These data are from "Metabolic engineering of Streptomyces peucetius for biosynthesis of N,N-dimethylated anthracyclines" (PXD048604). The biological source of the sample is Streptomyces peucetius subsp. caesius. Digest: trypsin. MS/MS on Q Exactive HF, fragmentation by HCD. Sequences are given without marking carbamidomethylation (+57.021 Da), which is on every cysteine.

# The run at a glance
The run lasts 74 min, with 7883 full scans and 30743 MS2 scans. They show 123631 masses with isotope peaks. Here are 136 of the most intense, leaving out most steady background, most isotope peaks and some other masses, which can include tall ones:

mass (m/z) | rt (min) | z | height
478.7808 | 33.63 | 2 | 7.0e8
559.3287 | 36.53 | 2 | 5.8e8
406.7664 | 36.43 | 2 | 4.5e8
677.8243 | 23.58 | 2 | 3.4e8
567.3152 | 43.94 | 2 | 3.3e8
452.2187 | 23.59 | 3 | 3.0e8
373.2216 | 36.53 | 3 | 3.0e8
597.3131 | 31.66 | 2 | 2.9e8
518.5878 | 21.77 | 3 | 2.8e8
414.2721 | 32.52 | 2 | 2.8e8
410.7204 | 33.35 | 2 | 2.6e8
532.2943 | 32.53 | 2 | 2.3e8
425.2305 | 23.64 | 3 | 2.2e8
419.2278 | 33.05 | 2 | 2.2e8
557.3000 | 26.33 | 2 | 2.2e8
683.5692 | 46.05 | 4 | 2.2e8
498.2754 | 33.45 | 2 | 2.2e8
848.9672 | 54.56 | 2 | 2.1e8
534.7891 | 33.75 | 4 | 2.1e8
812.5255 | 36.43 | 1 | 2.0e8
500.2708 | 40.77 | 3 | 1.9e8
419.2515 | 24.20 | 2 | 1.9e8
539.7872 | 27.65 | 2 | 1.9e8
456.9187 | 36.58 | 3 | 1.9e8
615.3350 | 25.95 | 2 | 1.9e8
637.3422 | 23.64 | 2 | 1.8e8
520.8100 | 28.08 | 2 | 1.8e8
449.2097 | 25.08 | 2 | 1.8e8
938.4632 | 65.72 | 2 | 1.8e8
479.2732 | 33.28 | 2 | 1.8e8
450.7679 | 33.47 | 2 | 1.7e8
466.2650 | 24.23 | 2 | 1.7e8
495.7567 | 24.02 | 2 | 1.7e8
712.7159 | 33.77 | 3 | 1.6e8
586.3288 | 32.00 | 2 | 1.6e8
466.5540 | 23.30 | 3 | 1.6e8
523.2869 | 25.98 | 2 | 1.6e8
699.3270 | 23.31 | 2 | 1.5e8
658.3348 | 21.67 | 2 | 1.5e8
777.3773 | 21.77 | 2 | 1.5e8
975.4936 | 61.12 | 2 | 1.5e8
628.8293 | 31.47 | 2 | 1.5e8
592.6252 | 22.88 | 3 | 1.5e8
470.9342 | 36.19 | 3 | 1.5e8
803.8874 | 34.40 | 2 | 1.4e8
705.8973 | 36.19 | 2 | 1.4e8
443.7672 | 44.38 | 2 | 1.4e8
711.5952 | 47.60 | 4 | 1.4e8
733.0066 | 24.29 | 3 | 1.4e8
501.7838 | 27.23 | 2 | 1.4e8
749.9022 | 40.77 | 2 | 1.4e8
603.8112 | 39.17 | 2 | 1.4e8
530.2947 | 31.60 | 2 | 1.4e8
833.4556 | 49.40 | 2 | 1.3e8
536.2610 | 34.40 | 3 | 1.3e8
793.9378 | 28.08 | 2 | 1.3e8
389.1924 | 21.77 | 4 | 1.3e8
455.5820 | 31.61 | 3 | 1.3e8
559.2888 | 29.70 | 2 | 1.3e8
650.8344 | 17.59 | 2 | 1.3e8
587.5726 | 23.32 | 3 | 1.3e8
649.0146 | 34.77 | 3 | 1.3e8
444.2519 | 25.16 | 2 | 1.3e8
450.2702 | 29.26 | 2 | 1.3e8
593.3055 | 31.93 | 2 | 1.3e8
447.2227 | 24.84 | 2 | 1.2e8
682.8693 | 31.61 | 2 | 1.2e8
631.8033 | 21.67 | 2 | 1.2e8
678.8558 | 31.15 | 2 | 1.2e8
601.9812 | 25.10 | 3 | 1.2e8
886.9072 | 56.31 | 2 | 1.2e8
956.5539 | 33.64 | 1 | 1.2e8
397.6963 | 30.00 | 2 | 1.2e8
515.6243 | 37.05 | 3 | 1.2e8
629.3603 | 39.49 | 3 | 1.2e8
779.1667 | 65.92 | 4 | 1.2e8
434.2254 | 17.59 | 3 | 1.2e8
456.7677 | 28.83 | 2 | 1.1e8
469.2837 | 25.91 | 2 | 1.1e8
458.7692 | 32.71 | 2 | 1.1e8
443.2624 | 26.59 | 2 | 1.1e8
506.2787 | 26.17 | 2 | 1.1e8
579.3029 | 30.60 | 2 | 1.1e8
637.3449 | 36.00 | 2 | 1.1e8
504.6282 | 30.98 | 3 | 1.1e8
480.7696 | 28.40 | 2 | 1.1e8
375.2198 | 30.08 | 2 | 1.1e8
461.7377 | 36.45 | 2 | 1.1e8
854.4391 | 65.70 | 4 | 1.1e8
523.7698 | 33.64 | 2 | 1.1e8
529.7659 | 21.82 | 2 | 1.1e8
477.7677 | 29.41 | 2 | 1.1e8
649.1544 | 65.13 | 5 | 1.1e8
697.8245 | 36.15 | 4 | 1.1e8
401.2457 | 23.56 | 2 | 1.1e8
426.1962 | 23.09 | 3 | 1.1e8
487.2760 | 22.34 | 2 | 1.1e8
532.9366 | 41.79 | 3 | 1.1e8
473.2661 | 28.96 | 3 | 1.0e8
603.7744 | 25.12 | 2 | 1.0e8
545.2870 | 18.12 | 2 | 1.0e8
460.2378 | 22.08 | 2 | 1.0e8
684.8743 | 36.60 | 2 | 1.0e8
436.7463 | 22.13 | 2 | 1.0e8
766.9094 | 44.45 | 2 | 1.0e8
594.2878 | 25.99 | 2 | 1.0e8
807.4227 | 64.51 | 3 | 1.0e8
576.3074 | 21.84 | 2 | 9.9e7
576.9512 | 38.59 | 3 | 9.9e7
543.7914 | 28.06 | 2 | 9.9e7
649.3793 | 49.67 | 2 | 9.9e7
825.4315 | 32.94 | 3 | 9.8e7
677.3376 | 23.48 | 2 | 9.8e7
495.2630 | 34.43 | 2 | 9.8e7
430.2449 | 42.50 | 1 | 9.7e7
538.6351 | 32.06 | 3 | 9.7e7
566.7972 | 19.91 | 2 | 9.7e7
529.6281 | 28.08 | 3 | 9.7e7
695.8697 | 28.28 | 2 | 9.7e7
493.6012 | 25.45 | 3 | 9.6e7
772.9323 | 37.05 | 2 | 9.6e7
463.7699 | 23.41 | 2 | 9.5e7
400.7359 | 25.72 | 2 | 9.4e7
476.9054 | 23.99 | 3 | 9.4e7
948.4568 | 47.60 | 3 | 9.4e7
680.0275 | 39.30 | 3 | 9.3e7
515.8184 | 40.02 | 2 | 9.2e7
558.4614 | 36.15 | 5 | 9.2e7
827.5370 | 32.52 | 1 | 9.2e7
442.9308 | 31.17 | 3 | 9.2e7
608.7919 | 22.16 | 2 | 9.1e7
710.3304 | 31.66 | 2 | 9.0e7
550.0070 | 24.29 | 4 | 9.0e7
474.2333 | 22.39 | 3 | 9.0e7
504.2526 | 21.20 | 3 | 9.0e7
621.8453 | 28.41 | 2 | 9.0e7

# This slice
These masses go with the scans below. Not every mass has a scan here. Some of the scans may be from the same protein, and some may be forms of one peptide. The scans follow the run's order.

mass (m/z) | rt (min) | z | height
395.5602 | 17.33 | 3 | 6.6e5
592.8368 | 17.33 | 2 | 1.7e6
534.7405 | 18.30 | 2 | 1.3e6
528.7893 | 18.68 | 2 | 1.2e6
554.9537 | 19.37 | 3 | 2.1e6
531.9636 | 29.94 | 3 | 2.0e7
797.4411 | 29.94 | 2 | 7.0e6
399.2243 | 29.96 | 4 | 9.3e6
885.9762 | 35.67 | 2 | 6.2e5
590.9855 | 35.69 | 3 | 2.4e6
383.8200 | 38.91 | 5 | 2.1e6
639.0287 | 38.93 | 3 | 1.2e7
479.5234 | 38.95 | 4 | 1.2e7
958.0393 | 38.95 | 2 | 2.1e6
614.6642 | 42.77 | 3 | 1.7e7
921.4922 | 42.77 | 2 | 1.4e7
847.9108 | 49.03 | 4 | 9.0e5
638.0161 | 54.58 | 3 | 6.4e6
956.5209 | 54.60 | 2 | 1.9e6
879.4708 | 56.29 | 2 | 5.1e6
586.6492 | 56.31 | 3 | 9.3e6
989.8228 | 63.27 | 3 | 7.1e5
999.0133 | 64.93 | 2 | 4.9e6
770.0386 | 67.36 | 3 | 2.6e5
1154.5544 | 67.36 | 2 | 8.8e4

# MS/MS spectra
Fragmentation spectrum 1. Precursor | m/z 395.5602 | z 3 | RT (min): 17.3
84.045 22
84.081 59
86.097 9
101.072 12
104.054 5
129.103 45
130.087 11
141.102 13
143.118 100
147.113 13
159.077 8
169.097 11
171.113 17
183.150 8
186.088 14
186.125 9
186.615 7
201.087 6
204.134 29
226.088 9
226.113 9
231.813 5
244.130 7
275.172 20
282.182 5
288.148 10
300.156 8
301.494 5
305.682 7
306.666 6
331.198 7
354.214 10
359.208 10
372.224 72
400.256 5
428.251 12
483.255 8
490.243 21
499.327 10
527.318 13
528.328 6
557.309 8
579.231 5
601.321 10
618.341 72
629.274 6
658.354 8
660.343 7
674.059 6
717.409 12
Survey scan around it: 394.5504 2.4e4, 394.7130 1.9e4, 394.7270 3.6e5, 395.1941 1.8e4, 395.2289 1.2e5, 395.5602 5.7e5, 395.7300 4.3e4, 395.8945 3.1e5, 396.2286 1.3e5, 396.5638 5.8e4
Ion assignments:
- imm E-H2O, 84.045
- imm K-NH3, 84.081
- imm Q, 101.072
- y1-H2O, 129.103
- y1-NH3, 130.087
- b3-H2O 2+, 141.102
- y1, 147.113
- y2-H2O, 186.125
- y4 2+, 186.615
- y2, 204.134
- y3, 275.172
- b3-NH3, 282.182
- VAE internal, 300.156
- b6-H2O 2+, 305.682
- y4-H2O, 354.214
- y4, 372.224
- a4, 400.256
- b4, 428.251
- y5-NH3, 483.255
- a5, 499.327
- b5, 527.318
- y6, 557.309
- y7, 658.354
Best match: KVAEVTGQPAGK
Conf.: 99%
Competing matches: none found

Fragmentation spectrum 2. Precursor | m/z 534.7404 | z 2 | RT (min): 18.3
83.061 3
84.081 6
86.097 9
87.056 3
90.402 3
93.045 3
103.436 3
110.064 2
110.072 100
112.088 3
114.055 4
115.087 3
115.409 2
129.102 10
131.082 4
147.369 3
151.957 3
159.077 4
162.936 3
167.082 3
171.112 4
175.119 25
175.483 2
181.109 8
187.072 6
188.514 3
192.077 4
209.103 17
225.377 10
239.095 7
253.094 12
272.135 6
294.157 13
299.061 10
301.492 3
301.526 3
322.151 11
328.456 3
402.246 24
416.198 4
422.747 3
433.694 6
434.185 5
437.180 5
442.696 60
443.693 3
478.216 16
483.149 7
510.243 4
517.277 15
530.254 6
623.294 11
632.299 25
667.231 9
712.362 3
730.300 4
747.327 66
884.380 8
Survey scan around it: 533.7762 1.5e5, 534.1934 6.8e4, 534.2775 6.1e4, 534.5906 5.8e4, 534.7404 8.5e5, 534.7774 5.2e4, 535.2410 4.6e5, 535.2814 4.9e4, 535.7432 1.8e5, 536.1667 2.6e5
Ion assignments:
- imm L/I, 86.097
- imm N, 87.056
- imm H, 110.072
- imm R-NH3, 112.088
- b1, 114.055
- b2-H2O, 167.082
- y1, 175.119
- AH-CO internal, 181.109
- AH internal, 209.103
- HD internal, 253.094
- y2-NH3, 272.135
- a3, 294.157
- b3, 322.151
- y3, 402.246
- y7-H2O 2+, 433.694
- y7-NH3 2+, 434.185
- b4, 437.180
- y7 2+, 442.696
- y8 2+, 478.216
- HDDD internal, 483.149
- y4, 517.277
- y5, 632.299
- b6, 667.231
- y6-NH3, 730.300
- y6, 747.327
- y7, 884.380
Best match: [Acetyl]-AAHDDDINR
Conf.: 99%
Competing matches: none found

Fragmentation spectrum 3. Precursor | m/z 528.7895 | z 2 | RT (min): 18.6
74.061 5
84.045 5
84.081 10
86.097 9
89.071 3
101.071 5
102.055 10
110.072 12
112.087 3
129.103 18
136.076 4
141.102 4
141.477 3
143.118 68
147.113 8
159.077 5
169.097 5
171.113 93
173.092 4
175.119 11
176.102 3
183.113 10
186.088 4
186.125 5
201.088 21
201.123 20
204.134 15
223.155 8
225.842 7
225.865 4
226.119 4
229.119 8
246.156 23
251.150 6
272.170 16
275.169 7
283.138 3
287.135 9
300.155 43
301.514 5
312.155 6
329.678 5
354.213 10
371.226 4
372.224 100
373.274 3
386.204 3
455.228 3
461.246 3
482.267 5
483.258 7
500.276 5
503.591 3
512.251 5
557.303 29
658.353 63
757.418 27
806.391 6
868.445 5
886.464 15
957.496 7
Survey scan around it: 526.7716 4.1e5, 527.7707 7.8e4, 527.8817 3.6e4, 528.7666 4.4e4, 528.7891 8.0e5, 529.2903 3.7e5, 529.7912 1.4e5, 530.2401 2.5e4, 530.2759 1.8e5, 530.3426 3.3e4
Compared with scan 1, the neutral mass is about 128.09 Da lighter. Recurring here: that scan's y1, y2, y3, y4 and y7. Shifted by that mass: that scan's b4 to 300.155 (b3 here).
Ion assignments:
- imm T, 74.061
- imm E-H2O, 84.045
- imm K-NH3, 84.081
- imm Q, 101.071
- imm E, 102.055
- y1-H2O, 129.103
- PA-CO internal, 141.102
- a2, 143.118
- y1, 147.113
- TG internal, 159.077
- PA internal, 169.097
- b2, 171.113
- AE-CO internal, 173.092
- VT-H2O internal, 183.113
- GQ internal, 186.088
- y2-H2O, 186.125
- AE internal, 201.088
- VT internal, 201.123
- y2, 204.134
- QP internal, 226.119
- EV internal, 229.119
- y3, 275.169
- TGQ internal, 287.135
- b3, 300.155
- y7 2+, 329.678
- y4-H2O, 354.213
- y4, 372.224
- VTGQ internal, 386.204
- b5-H2O, 482.267
- y5-NH3, 483.258
- b5, 500.276
- b6, 557.303
- y7, 658.353
- y8, 757.418
- y9-H2O, 868.445
- y9, 886.464
- y10, 957.496
Best match: VAEVTGQPAGK
Conf.: 99%
Competing matches: none found

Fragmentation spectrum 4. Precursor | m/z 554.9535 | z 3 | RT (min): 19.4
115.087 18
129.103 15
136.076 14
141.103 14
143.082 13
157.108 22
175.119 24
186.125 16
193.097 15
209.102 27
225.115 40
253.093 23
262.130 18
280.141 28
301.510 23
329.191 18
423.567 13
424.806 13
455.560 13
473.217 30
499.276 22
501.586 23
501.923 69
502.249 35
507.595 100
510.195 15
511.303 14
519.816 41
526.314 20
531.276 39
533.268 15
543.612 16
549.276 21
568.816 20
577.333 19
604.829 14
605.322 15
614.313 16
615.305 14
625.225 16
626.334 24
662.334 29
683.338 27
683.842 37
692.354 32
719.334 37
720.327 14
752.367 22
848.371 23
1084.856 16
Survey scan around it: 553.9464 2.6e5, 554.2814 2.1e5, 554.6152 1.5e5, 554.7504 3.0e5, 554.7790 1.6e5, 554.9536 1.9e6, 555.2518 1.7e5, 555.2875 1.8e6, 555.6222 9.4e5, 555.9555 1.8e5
Ion assignments:
- a2, 115.087
- b2, 143.082
- y1-H2O, 157.108
- y1, 175.119
- b3-H2O, 262.130
- b3, 280.141
- y3, 329.191
- y13 3+, 507.595
- b5, 510.195
- y9-NH3 2+, 511.303
- y9 2+, 519.816
- y14 3+, 531.276
- prec-NH3 3+, 549.276
- y10-NH3 2+, 568.816
- y10 2+, 577.333
- b6, 625.225
- y11-NH3 2+, 626.334
- y12-NH3 2+, 683.842
- y12 2+, 692.354
- y13-NH3 2+, 752.367
Best match: AAHDDDINRGIRPGR
Conf.: 90%
Competing matches: none found

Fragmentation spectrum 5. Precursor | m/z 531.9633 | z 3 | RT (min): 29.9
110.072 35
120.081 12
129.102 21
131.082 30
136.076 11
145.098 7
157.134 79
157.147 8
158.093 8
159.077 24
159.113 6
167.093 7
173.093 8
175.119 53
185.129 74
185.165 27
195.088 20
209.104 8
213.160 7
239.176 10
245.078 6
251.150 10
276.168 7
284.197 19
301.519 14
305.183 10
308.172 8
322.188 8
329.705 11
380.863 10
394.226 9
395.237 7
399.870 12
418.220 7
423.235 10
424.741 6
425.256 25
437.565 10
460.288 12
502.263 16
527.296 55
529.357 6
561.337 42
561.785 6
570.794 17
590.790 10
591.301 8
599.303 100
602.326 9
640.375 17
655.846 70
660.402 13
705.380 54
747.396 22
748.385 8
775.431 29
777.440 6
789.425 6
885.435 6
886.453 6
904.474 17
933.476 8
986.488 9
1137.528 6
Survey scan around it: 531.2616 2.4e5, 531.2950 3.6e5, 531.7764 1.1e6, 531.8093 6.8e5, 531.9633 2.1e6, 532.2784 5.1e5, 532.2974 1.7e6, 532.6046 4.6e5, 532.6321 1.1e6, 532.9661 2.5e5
Ion assignments:
- imm H, 110.072
- a2, 157.134
- y1-NH3, 158.093
- GH-CO internal, 167.093
- y1, 175.119
- b2, 185.129
- LV-CO internal, 185.165
- GH internal, 195.088
- LV internal, 213.160
- DE internal, 245.078
- b3, 284.197
- IGH internal, 308.172
- y5 2+, 329.705
- y6 2+, 394.226
- y11 3+, 437.565
- y8 2+, 502.263
- y4, 529.357
- y9-H2O 2+, 561.785
- y9 2+, 570.794
- y10-NH3 2+, 590.790
- y10 2+, 599.303
- y11 2+, 655.846
- y12 2+, 705.380
- b8-H2O, 789.425
- y8-NH3, 986.488
Best match: ALVIGHTDEERVVR
Conf.: 99%
Competing matches: none found
Looks chimeric with: SAEDVTALTR (2+), giving b2 159.077, y2 276.168, y4 460.288, y5 561.337, y6 660.402, y7 775.431, y8 904.474

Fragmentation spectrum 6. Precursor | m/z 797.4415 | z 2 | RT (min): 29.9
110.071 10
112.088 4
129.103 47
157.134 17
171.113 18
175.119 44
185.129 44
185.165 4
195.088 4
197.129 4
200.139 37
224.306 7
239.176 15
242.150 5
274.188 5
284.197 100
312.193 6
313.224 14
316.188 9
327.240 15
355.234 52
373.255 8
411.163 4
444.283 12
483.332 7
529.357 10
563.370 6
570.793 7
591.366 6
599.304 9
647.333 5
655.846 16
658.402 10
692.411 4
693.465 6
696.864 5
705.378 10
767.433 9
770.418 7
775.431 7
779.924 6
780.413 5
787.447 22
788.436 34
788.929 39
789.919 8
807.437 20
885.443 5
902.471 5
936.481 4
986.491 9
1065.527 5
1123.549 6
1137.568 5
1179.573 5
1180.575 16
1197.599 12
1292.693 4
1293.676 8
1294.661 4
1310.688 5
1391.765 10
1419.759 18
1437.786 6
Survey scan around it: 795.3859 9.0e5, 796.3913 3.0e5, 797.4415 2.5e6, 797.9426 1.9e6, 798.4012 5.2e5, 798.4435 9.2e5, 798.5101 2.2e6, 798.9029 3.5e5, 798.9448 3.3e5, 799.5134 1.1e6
Same neutral mass as scan 5, at another charge and at about the same time. The peaks in common include that scan's b2, b3, y1, y4, y9 2+, y10 2+, y11 2+ and y12 2+.
Ion assignments:
- imm H, 110.071
- imm R-NH3, 112.088
- a2, 157.134
- IG internal, 171.113
- y1, 175.119
- b2, 185.129
- GH internal, 195.088
- y2, 274.188
- b3, 284.197
- y3, 373.255
- GHTD internal, 411.163
- y4, 529.357
- a6, 563.370
- y9 2+, 570.793
- b6, 591.366
- y10 2+, 599.304
- y11-NH3 2+, 647.333
- y11 2+, 655.846
- y5, 658.402
- b7, 692.411
- y12-NH3 2+, 696.864
- y12 2+, 705.378
- y6-NH3, 770.418
- y6, 787.447
- prec-H2O 2+, 788.436
- prec-NH3 2+, 788.929
- b8, 807.437
- y7-NH3, 885.443
- y7, 902.471
- b9, 936.481
- y8-NH3, 986.491
- b10, 1065.527
- y9-NH3, 1123.549
- y10-NH3, 1180.575
- y10, 1197.599
- y11, 1310.688
- a13, 1391.765
- b13, 1419.759
Best match: ALVIGHTDEERVVR
Conf.: 99%
Competing matches: none found

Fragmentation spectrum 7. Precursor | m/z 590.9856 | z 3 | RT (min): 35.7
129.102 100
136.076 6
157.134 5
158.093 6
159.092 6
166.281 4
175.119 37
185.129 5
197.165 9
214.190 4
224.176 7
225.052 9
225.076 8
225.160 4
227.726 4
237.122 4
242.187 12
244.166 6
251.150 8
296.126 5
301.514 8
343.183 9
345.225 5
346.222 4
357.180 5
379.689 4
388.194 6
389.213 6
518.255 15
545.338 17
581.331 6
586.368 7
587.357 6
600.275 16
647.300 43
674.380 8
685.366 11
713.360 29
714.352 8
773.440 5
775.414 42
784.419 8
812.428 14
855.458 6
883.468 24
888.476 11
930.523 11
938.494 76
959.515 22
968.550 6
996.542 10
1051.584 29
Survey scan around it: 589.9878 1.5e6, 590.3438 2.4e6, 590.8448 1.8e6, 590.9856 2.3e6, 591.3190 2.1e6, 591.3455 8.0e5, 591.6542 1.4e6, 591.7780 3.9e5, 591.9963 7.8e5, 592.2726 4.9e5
Ion assignments:
- y1-NH3, 158.093
- y1, 175.119
- b6 2+, 357.180
- y6-NH3 2+, 379.689
- y6 2+, 388.194
- y3, 389.213
- y4, 518.255
- b5, 600.275
- y5, 647.300
- a6, 685.366
- b6, 713.360
- b7, 812.428
- b8, 883.468
- y7, 888.476
- y8, 959.515
- a9, 968.550
- b9, 996.542
Best match: EARDQIVALKEEVDR
Conf.: 99%
Competing matches: none found
Looks chimeric with: KLYTESLIGR (2+), giving b2 242.187, y3 345.225, y5 545.338, y6 674.380, y8 938.494, y9 1051.584

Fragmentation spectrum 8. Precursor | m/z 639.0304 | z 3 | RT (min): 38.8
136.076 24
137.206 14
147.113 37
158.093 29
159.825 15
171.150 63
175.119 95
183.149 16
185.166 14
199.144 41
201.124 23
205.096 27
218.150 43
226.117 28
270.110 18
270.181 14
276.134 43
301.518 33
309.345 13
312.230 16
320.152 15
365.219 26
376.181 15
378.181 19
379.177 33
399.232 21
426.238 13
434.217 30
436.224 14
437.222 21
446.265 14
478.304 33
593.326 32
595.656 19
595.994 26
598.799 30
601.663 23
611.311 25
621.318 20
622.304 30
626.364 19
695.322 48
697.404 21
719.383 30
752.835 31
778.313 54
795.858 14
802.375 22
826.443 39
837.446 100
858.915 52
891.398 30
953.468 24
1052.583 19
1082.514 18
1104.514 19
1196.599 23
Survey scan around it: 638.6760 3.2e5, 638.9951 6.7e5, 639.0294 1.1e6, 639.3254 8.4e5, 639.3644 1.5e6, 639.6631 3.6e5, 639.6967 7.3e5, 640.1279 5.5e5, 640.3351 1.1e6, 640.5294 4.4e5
Ion assignments:
- y1, 147.113
- y2-NH3, 201.124
- y2, 218.150
- y3, 365.219
- IER internal, 399.232
- y4, 478.304
- y5, 593.326
- b13 2+, 719.383
- y15 2+, 837.446
- b9, 1052.583
Best match: IKIERPDAEAAKDIFAK
Conf.: 90%
Competing matches: none found

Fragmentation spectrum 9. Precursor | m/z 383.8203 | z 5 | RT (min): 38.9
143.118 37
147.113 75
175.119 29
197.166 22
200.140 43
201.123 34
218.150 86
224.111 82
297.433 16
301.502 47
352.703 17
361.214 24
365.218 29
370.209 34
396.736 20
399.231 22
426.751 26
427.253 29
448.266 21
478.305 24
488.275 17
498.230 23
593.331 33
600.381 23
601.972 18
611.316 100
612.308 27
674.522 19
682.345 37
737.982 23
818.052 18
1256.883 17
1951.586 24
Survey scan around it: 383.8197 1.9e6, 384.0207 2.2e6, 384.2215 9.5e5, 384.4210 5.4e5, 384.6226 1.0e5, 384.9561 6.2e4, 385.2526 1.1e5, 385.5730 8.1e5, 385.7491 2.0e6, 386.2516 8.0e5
The same neutral mass as scan 8, at another charge and at about the same time. Recurring here: scan 8's y1, y2, y3, y4 and y5.
Ion assignments:
- y1, 147.113
- y2-H2O, 200.140
- y2-NH3, 201.123
- y2, 218.150
- y6-NH3 2+, 352.703
- y6 2+, 361.214
- y3, 365.218
- y7 2+, 396.736
- b7 2+, 426.751
- b7 2+ isotope, 427.253
- y4, 478.305
- ERPD internal, 498.230
- y5, 593.331
Best match: IKIERPDAEAAKDIFAK
Conf.: 99%
Competing matches: none found

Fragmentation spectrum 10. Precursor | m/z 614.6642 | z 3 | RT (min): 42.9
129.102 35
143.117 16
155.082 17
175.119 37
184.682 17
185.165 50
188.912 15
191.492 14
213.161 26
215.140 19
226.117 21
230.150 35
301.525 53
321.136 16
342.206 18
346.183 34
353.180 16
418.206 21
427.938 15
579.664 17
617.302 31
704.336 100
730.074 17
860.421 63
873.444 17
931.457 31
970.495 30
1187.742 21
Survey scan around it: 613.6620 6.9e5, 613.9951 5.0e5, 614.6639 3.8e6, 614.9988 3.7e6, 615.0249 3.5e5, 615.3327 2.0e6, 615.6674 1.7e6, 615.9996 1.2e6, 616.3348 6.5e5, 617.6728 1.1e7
Ion assignments:
- y1, 175.119
- a2, 185.165
- b2, 213.161
- b3, 342.206
- y3, 418.206
- y5, 617.302
- y6, 704.336
- y8, 860.421
- y9, 931.457
Best match: IVELQTNLAGVSAQNER
Conf.: 99%
Competing matches: none found

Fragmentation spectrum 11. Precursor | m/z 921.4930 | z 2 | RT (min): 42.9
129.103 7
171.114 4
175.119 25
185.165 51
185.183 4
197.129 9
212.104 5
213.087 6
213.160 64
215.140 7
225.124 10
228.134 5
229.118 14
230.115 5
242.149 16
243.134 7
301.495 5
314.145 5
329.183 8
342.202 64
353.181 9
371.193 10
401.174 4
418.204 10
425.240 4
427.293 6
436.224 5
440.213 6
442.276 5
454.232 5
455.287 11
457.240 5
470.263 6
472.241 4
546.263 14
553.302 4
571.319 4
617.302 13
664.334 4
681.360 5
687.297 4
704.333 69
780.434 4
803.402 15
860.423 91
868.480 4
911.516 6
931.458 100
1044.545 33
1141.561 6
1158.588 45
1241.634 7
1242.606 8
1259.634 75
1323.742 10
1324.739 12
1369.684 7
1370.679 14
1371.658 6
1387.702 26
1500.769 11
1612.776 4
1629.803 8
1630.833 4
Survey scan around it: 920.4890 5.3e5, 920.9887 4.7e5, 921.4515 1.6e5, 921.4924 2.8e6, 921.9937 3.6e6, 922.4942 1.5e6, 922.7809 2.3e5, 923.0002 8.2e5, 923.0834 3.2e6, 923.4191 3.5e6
The same neutral mass as scan 10, in a different charge state and at about the same time. Shared peaks include scan 10's b2, b3, y1, y3, y5, y6, y8 and y9.
Ion assignments:
- y1, 175.119
- a2, 185.165
- QT-H2O internal, 212.104
- b2, 213.160
- EL-CO internal, 215.140
- EL-H2O internal, 225.124
- NL internal, 228.134
- VE internal, 229.118
- QT internal, 230.115
- LQ internal, 242.149
- EL internal, 243.134
- AQN internal, 314.145
- TNL internal, 329.183
- b3, 342.202
- ELQ-H2O internal, 353.181
- ELQ internal, 371.193
- y3-NH3, 401.174
- y3, 418.204
- a4, 427.293
- b4, 455.287
- LQTN internal, 457.240
- VELQ internal, 470.263
- ELQT internal, 472.241
- y4, 546.263
- y5, 617.302
- y6, 704.333
- y7, 803.402
- y8, 860.423
- b8, 911.516
- y9, 931.458
- y10, 1044.545
- y11-NH3, 1141.561
- y11, 1158.588
- y12-H2O, 1241.634
- y12-NH3, 1242.606
- y12, 1259.634
- y13-H2O, 1369.684
- y13-NH3, 1370.679
- y13, 1387.702
- y14, 1500.769
Best match: IVELQTNLAGVSAQNER
Conf.: 99%
Competing matches: none found

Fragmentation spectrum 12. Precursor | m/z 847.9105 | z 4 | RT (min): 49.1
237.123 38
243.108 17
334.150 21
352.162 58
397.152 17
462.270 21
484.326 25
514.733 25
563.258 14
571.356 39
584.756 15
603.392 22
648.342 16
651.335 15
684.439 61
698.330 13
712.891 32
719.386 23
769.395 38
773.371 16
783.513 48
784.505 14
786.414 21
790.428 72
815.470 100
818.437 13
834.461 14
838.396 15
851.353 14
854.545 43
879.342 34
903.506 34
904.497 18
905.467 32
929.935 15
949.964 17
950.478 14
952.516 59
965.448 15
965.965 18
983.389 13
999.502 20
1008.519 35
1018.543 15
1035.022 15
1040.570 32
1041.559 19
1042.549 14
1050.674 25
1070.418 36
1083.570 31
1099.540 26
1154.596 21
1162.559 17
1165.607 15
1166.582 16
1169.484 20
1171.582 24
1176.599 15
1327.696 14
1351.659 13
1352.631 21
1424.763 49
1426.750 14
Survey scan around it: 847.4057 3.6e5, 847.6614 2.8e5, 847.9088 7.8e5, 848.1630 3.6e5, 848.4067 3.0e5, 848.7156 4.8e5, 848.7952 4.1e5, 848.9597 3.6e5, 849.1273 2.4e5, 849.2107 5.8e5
Ion assignments:
- b3-H2O, 334.150
- b3, 352.162
- b9 2+, 514.733
- b5, 563.258
- b11-H2O 2+, 584.756
- y6, 648.342
- y14 2+, 712.891
- y7, 719.386
- y15 2+, 786.414
- y8, 790.428
- y9, 903.506
- y18 2+, 950.478
- y10, 1040.570
- b11-NH3, 1169.484
- y23-H2O 2+, 1171.582
- y13, 1327.696
- y14, 1424.763
Best match: DVHPNDHVNASQSSNDVFPSSIHIAATAAVMR with an M+1 precursor
Conf.: 75%
Competing matches: DVHPNDHVNASQSSN[Deamidated]DVFPSSIHIAATAAVMR (prob. 5%)

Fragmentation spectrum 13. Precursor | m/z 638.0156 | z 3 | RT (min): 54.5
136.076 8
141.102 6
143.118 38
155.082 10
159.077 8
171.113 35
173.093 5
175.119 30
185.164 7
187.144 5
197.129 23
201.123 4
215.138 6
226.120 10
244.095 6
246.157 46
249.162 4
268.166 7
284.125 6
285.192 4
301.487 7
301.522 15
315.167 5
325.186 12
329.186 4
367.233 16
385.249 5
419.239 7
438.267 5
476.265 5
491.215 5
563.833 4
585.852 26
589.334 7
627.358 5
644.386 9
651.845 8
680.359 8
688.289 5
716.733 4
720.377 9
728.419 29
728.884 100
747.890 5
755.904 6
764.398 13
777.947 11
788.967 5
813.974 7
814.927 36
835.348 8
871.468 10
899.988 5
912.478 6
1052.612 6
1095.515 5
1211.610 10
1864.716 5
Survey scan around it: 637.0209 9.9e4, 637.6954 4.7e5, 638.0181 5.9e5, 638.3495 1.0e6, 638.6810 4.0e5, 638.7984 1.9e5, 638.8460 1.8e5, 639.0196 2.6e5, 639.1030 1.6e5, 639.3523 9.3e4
Ion assignments:
- a2, 143.118
- PG internal, 155.082
- b2, 171.113
- TA internal, 173.093
- y1, 175.119
- IT-CO internal, 187.144
- IT-H2O internal, 197.129
- IT internal, 215.138
- APG internal, 226.120
- y2, 246.157
- b4-H2O, 367.233
- b4, 385.249
- y5-NH3, 627.358
- y5, 644.386
- y11 2+, 651.845
- y12 2+, 680.359
- y13-NH3 2+, 720.377
- y13 2+, 728.884
- y14 2+, 764.398
- y15 2+, 814.927
- y16 2+, 871.468
Best match: AVITAPGPFEGLDRLEAR
Conf.: 99%
Competing matches: none found

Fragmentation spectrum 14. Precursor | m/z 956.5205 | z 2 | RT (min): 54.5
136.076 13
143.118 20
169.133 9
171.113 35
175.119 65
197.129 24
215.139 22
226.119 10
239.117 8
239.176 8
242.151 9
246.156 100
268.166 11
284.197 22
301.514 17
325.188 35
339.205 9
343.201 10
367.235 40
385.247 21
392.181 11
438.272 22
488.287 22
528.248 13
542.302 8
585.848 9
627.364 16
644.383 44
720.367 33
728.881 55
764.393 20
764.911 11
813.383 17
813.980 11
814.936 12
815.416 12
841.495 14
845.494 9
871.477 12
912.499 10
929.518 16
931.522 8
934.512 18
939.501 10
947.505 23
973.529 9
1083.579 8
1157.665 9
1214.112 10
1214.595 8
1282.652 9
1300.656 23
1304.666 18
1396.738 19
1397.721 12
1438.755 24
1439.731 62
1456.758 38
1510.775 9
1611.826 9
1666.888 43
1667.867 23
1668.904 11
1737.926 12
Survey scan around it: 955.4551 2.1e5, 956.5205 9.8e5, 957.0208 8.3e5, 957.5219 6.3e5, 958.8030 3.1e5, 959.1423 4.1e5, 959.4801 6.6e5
Same neutral mass as scan 13, at another charge and at about the same time. Shared peaks include that scan's b4, y1, y2, y5, y13 2+, y14 2+, y15 2+ and y16 2+.
Ion assignments:
- a2, 143.118
- b2, 171.113
- y1, 175.119
- IT-H2O internal, 197.129
- IT internal, 215.139
- APG internal, 226.119
- y2, 246.156
- b3, 284.197
- b4-H2O, 367.235
- b4, 385.247
- b5-H2O, 438.272
- y4, 488.287
- PGPFE internal, 528.248
- y5-NH3, 627.364
- y5, 644.383
- y13-NH3 2+, 720.367
- y13 2+, 728.881
- y14 2+, 764.393
- y15 2+, 814.936
- y16 2+, 871.477
- y8-NH3, 912.499
- y8, 929.518
- prec-H2O 2+, 947.505
- y13-H2O, 1438.755
- y13-NH3, 1439.731
- y13, 1456.758
- y14-NH3, 1510.775
- y15-NH3, 1611.826
- b16, 1666.888
- b17, 1737.926
Best match: AVITAPGPFEGLDRLEAR
Conf.: 99%
Competing matches: none found

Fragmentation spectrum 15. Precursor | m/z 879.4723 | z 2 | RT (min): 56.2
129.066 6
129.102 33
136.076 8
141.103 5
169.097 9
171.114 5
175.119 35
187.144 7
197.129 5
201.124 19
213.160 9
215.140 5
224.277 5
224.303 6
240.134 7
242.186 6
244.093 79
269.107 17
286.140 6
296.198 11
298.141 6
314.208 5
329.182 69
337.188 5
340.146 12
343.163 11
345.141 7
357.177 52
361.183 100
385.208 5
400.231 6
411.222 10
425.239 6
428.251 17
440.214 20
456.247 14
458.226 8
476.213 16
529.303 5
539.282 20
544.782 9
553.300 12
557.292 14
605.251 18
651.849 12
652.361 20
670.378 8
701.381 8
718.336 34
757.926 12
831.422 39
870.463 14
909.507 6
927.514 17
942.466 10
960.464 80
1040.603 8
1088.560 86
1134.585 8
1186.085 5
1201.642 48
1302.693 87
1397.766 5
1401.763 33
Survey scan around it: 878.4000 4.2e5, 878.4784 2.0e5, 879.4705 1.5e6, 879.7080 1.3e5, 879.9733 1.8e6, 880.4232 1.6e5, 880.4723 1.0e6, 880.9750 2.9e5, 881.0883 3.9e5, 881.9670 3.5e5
Ion assignments:
- b2, 129.066
- y1, 175.119
- TL-CO internal, 187.144
- TL-H2O internal, 197.129
- VT internal, 201.124
- IV internal, 213.160
- TL internal, 215.140
- LK internal, 242.186
- b3, 244.093
- GDI internal, 286.140
- IVT-H2O internal, 296.198
- IVT internal, 314.208
- a4, 329.182
- b4, 357.177
- y3, 361.183
- GDIV internal, 385.208
- a5, 428.251
- b5, 456.247
- y4, 476.213
- a6, 529.303
- b6-H2O, 539.282
- y9 2+, 544.782
- b6, 557.292
- y5, 605.251
- y11 2+, 651.849
- b7-H2O, 652.361
- b7, 670.378
- y12 2+, 701.381
- y6, 718.336
- y13 2+, 757.926
- y7, 831.422
- prec-H2O 2+, 870.463
- b9-H2O, 909.507
- b9, 927.514
- y8, 960.464
- b10, 1040.603
- y9, 1088.560
- y10, 1201.642
- y11, 1302.693
- y12, 1401.763
Best match: AGDIVTLKEILEDGER
Conf.: 99%
Competing matches: none found

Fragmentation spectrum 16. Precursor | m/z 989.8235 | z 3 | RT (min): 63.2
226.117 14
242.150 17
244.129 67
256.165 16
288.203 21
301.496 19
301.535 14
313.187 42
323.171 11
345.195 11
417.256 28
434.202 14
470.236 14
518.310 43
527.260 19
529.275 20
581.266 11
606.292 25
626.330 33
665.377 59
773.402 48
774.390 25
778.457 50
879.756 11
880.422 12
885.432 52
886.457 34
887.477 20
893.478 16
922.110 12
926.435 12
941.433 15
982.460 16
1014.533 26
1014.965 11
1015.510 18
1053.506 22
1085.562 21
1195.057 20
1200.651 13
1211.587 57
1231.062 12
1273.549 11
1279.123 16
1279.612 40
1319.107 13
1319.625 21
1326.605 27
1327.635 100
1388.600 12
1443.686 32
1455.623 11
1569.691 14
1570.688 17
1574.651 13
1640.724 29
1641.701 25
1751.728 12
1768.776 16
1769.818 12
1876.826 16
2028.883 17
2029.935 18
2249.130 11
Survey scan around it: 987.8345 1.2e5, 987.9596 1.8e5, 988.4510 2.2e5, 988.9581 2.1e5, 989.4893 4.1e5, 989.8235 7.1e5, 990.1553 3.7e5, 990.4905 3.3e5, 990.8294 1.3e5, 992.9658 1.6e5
Ion assignments:
- QP internal, 226.117
- LQ internal, 242.150
- b3, 313.187
- QPP internal, 323.171
- y4, 417.256
- PPAGF internal, 470.236
- y5, 518.310
- y9 2+, 527.260
- PAGFGV internal, 529.275
- y11 2+, 606.292
- y6, 665.377
- y7, 778.457
- y8, 893.478
- y17 2+, 941.433
- y18 2+, 1014.965
- y9, 1053.506
- b11, 1085.562
- y22 2+, 1195.057
- y11, 1211.587
- y24 2+, 1279.123
- y25-NH3 2+, 1319.107
- y12, 1326.605
- y25 2+, 1327.635
- y14, 1569.691
- y14 isotope, 1570.688
- y15, 1640.724
- y16, 1768.776
Best match: LAQPPAGFGVFLQANEDGTCDIFTGGRK with an M+1 precursor
Conf.: 99%
Competing matches: none found

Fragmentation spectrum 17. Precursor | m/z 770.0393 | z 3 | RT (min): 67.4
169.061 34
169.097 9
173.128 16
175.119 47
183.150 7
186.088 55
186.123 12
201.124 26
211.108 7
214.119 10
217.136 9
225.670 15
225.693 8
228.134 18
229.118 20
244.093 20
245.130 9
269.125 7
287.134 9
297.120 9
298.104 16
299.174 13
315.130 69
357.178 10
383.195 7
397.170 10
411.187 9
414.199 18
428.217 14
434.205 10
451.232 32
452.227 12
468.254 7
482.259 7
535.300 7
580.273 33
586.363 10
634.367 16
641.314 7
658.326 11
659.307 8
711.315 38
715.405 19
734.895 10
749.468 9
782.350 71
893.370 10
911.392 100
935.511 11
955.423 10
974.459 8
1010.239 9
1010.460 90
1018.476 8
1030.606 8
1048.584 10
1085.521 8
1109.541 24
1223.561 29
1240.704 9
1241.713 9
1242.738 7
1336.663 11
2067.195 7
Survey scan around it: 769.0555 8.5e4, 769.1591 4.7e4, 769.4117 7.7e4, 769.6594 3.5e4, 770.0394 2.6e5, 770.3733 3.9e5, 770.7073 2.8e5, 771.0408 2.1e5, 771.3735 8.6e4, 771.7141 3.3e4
Ion assignments:
- b2-NH3, 169.061
- y1, 175.119
- b2, 186.088
- NV-CO internal, 186.123
- EV-CO internal, 201.124
- EV-H2O internal, 211.108
- NV internal, 214.119
- ML-CO internal, 217.136
- LN internal, 228.134
- EV internal, 229.118
- NE internal, 244.093
- ML internal, 245.130
- a3, 287.134
- b3-H2O, 297.120
- b3-NH3, 298.104
- ALN internal, 299.174
- b3, 315.130
- QEV internal, 357.178
- b4-NH3, 397.170
- b4, 414.199
- LNEA internal, 428.217
- y3-NH3, 434.205
- y3, 451.232
- y4, 580.273
- b6, 658.326
- y5, 711.315
- y6, 782.350
- y7-H2O, 893.370
- y7, 911.392
- b9-NH3, 955.423
- y8, 1010.460
- b10, 1085.521
- y9, 1109.541
- y10, 1223.561
- y11, 1336.663
Best match: GQEVMLNEALNVVEAMEFER
Conf.: 99%
Competing matches: none found

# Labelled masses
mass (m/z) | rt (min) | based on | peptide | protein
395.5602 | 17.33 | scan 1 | KVAEVTGQPAGK | arc
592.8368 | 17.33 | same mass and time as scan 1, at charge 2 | KVAEVTGQPAGK | arc
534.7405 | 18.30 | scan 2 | [Acetyl]-AAHDDDINR | arc
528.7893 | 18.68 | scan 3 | VAEVTGQPAGK | arc
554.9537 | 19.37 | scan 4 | AAHDDDINRGIRPGR | arc
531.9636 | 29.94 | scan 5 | ALVIGHTDEERVVR | arc
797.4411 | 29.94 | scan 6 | ALVIGHTDEERVVR | arc
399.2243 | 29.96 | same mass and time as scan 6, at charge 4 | ALVIGHTDEERVVR | arc
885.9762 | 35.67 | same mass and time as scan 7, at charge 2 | EARDQIVALKEEVDR | arc
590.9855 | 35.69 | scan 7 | EARDQIVALKEEVDR | arc
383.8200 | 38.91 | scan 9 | IKIERPDAEAAKDIFAK | arc
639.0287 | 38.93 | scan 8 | IKIERPDAEAAKDIFAK | arc
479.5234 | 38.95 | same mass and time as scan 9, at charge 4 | IKIERPDAEAAKDIFAK | arc
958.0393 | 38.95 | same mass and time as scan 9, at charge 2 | IKIERPDAEAAKDIFAK | arc
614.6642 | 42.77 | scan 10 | IVELQTNLAGVSAQNER | arc
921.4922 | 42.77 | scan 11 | IVELQTNLAGVSAQNER | arc
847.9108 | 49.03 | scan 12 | DVHPNDHVNASQSSNDVFPSSIHIAATAAVMR with an M+1 precursor (uncertain) | -
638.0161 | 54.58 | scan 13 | AVITAPGPFEGLDRLEAR | -
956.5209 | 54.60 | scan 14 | AVITAPGPFEGLDRLEAR | -
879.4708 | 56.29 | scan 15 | AGDIVTLKEILEDGER | arc
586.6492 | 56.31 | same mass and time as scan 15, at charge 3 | AGDIVTLKEILEDGER | arc
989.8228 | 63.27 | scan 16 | LAQPPAGFGVFLQANEDGTCDIFTGGRK with an M+1 precursor | arc
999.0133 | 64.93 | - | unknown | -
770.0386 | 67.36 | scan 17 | GQEVMLNEALNVVEAMEFER | arc
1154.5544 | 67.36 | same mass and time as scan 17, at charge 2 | GQEVMLNEALNVVEAMEFER | arc

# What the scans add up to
- Scans 1, 2, 3, 4, 5, 6, 7, 8, 9, 10, 11, 15, 16 and 17: 11 peptides of AAA ATPase forming ring-shaped complexes (arc, A0ABY6I318). These scans cover residues 2-16, 53-69, 76-118, 135-184, 293-304 and 413-429 of its 588 residues.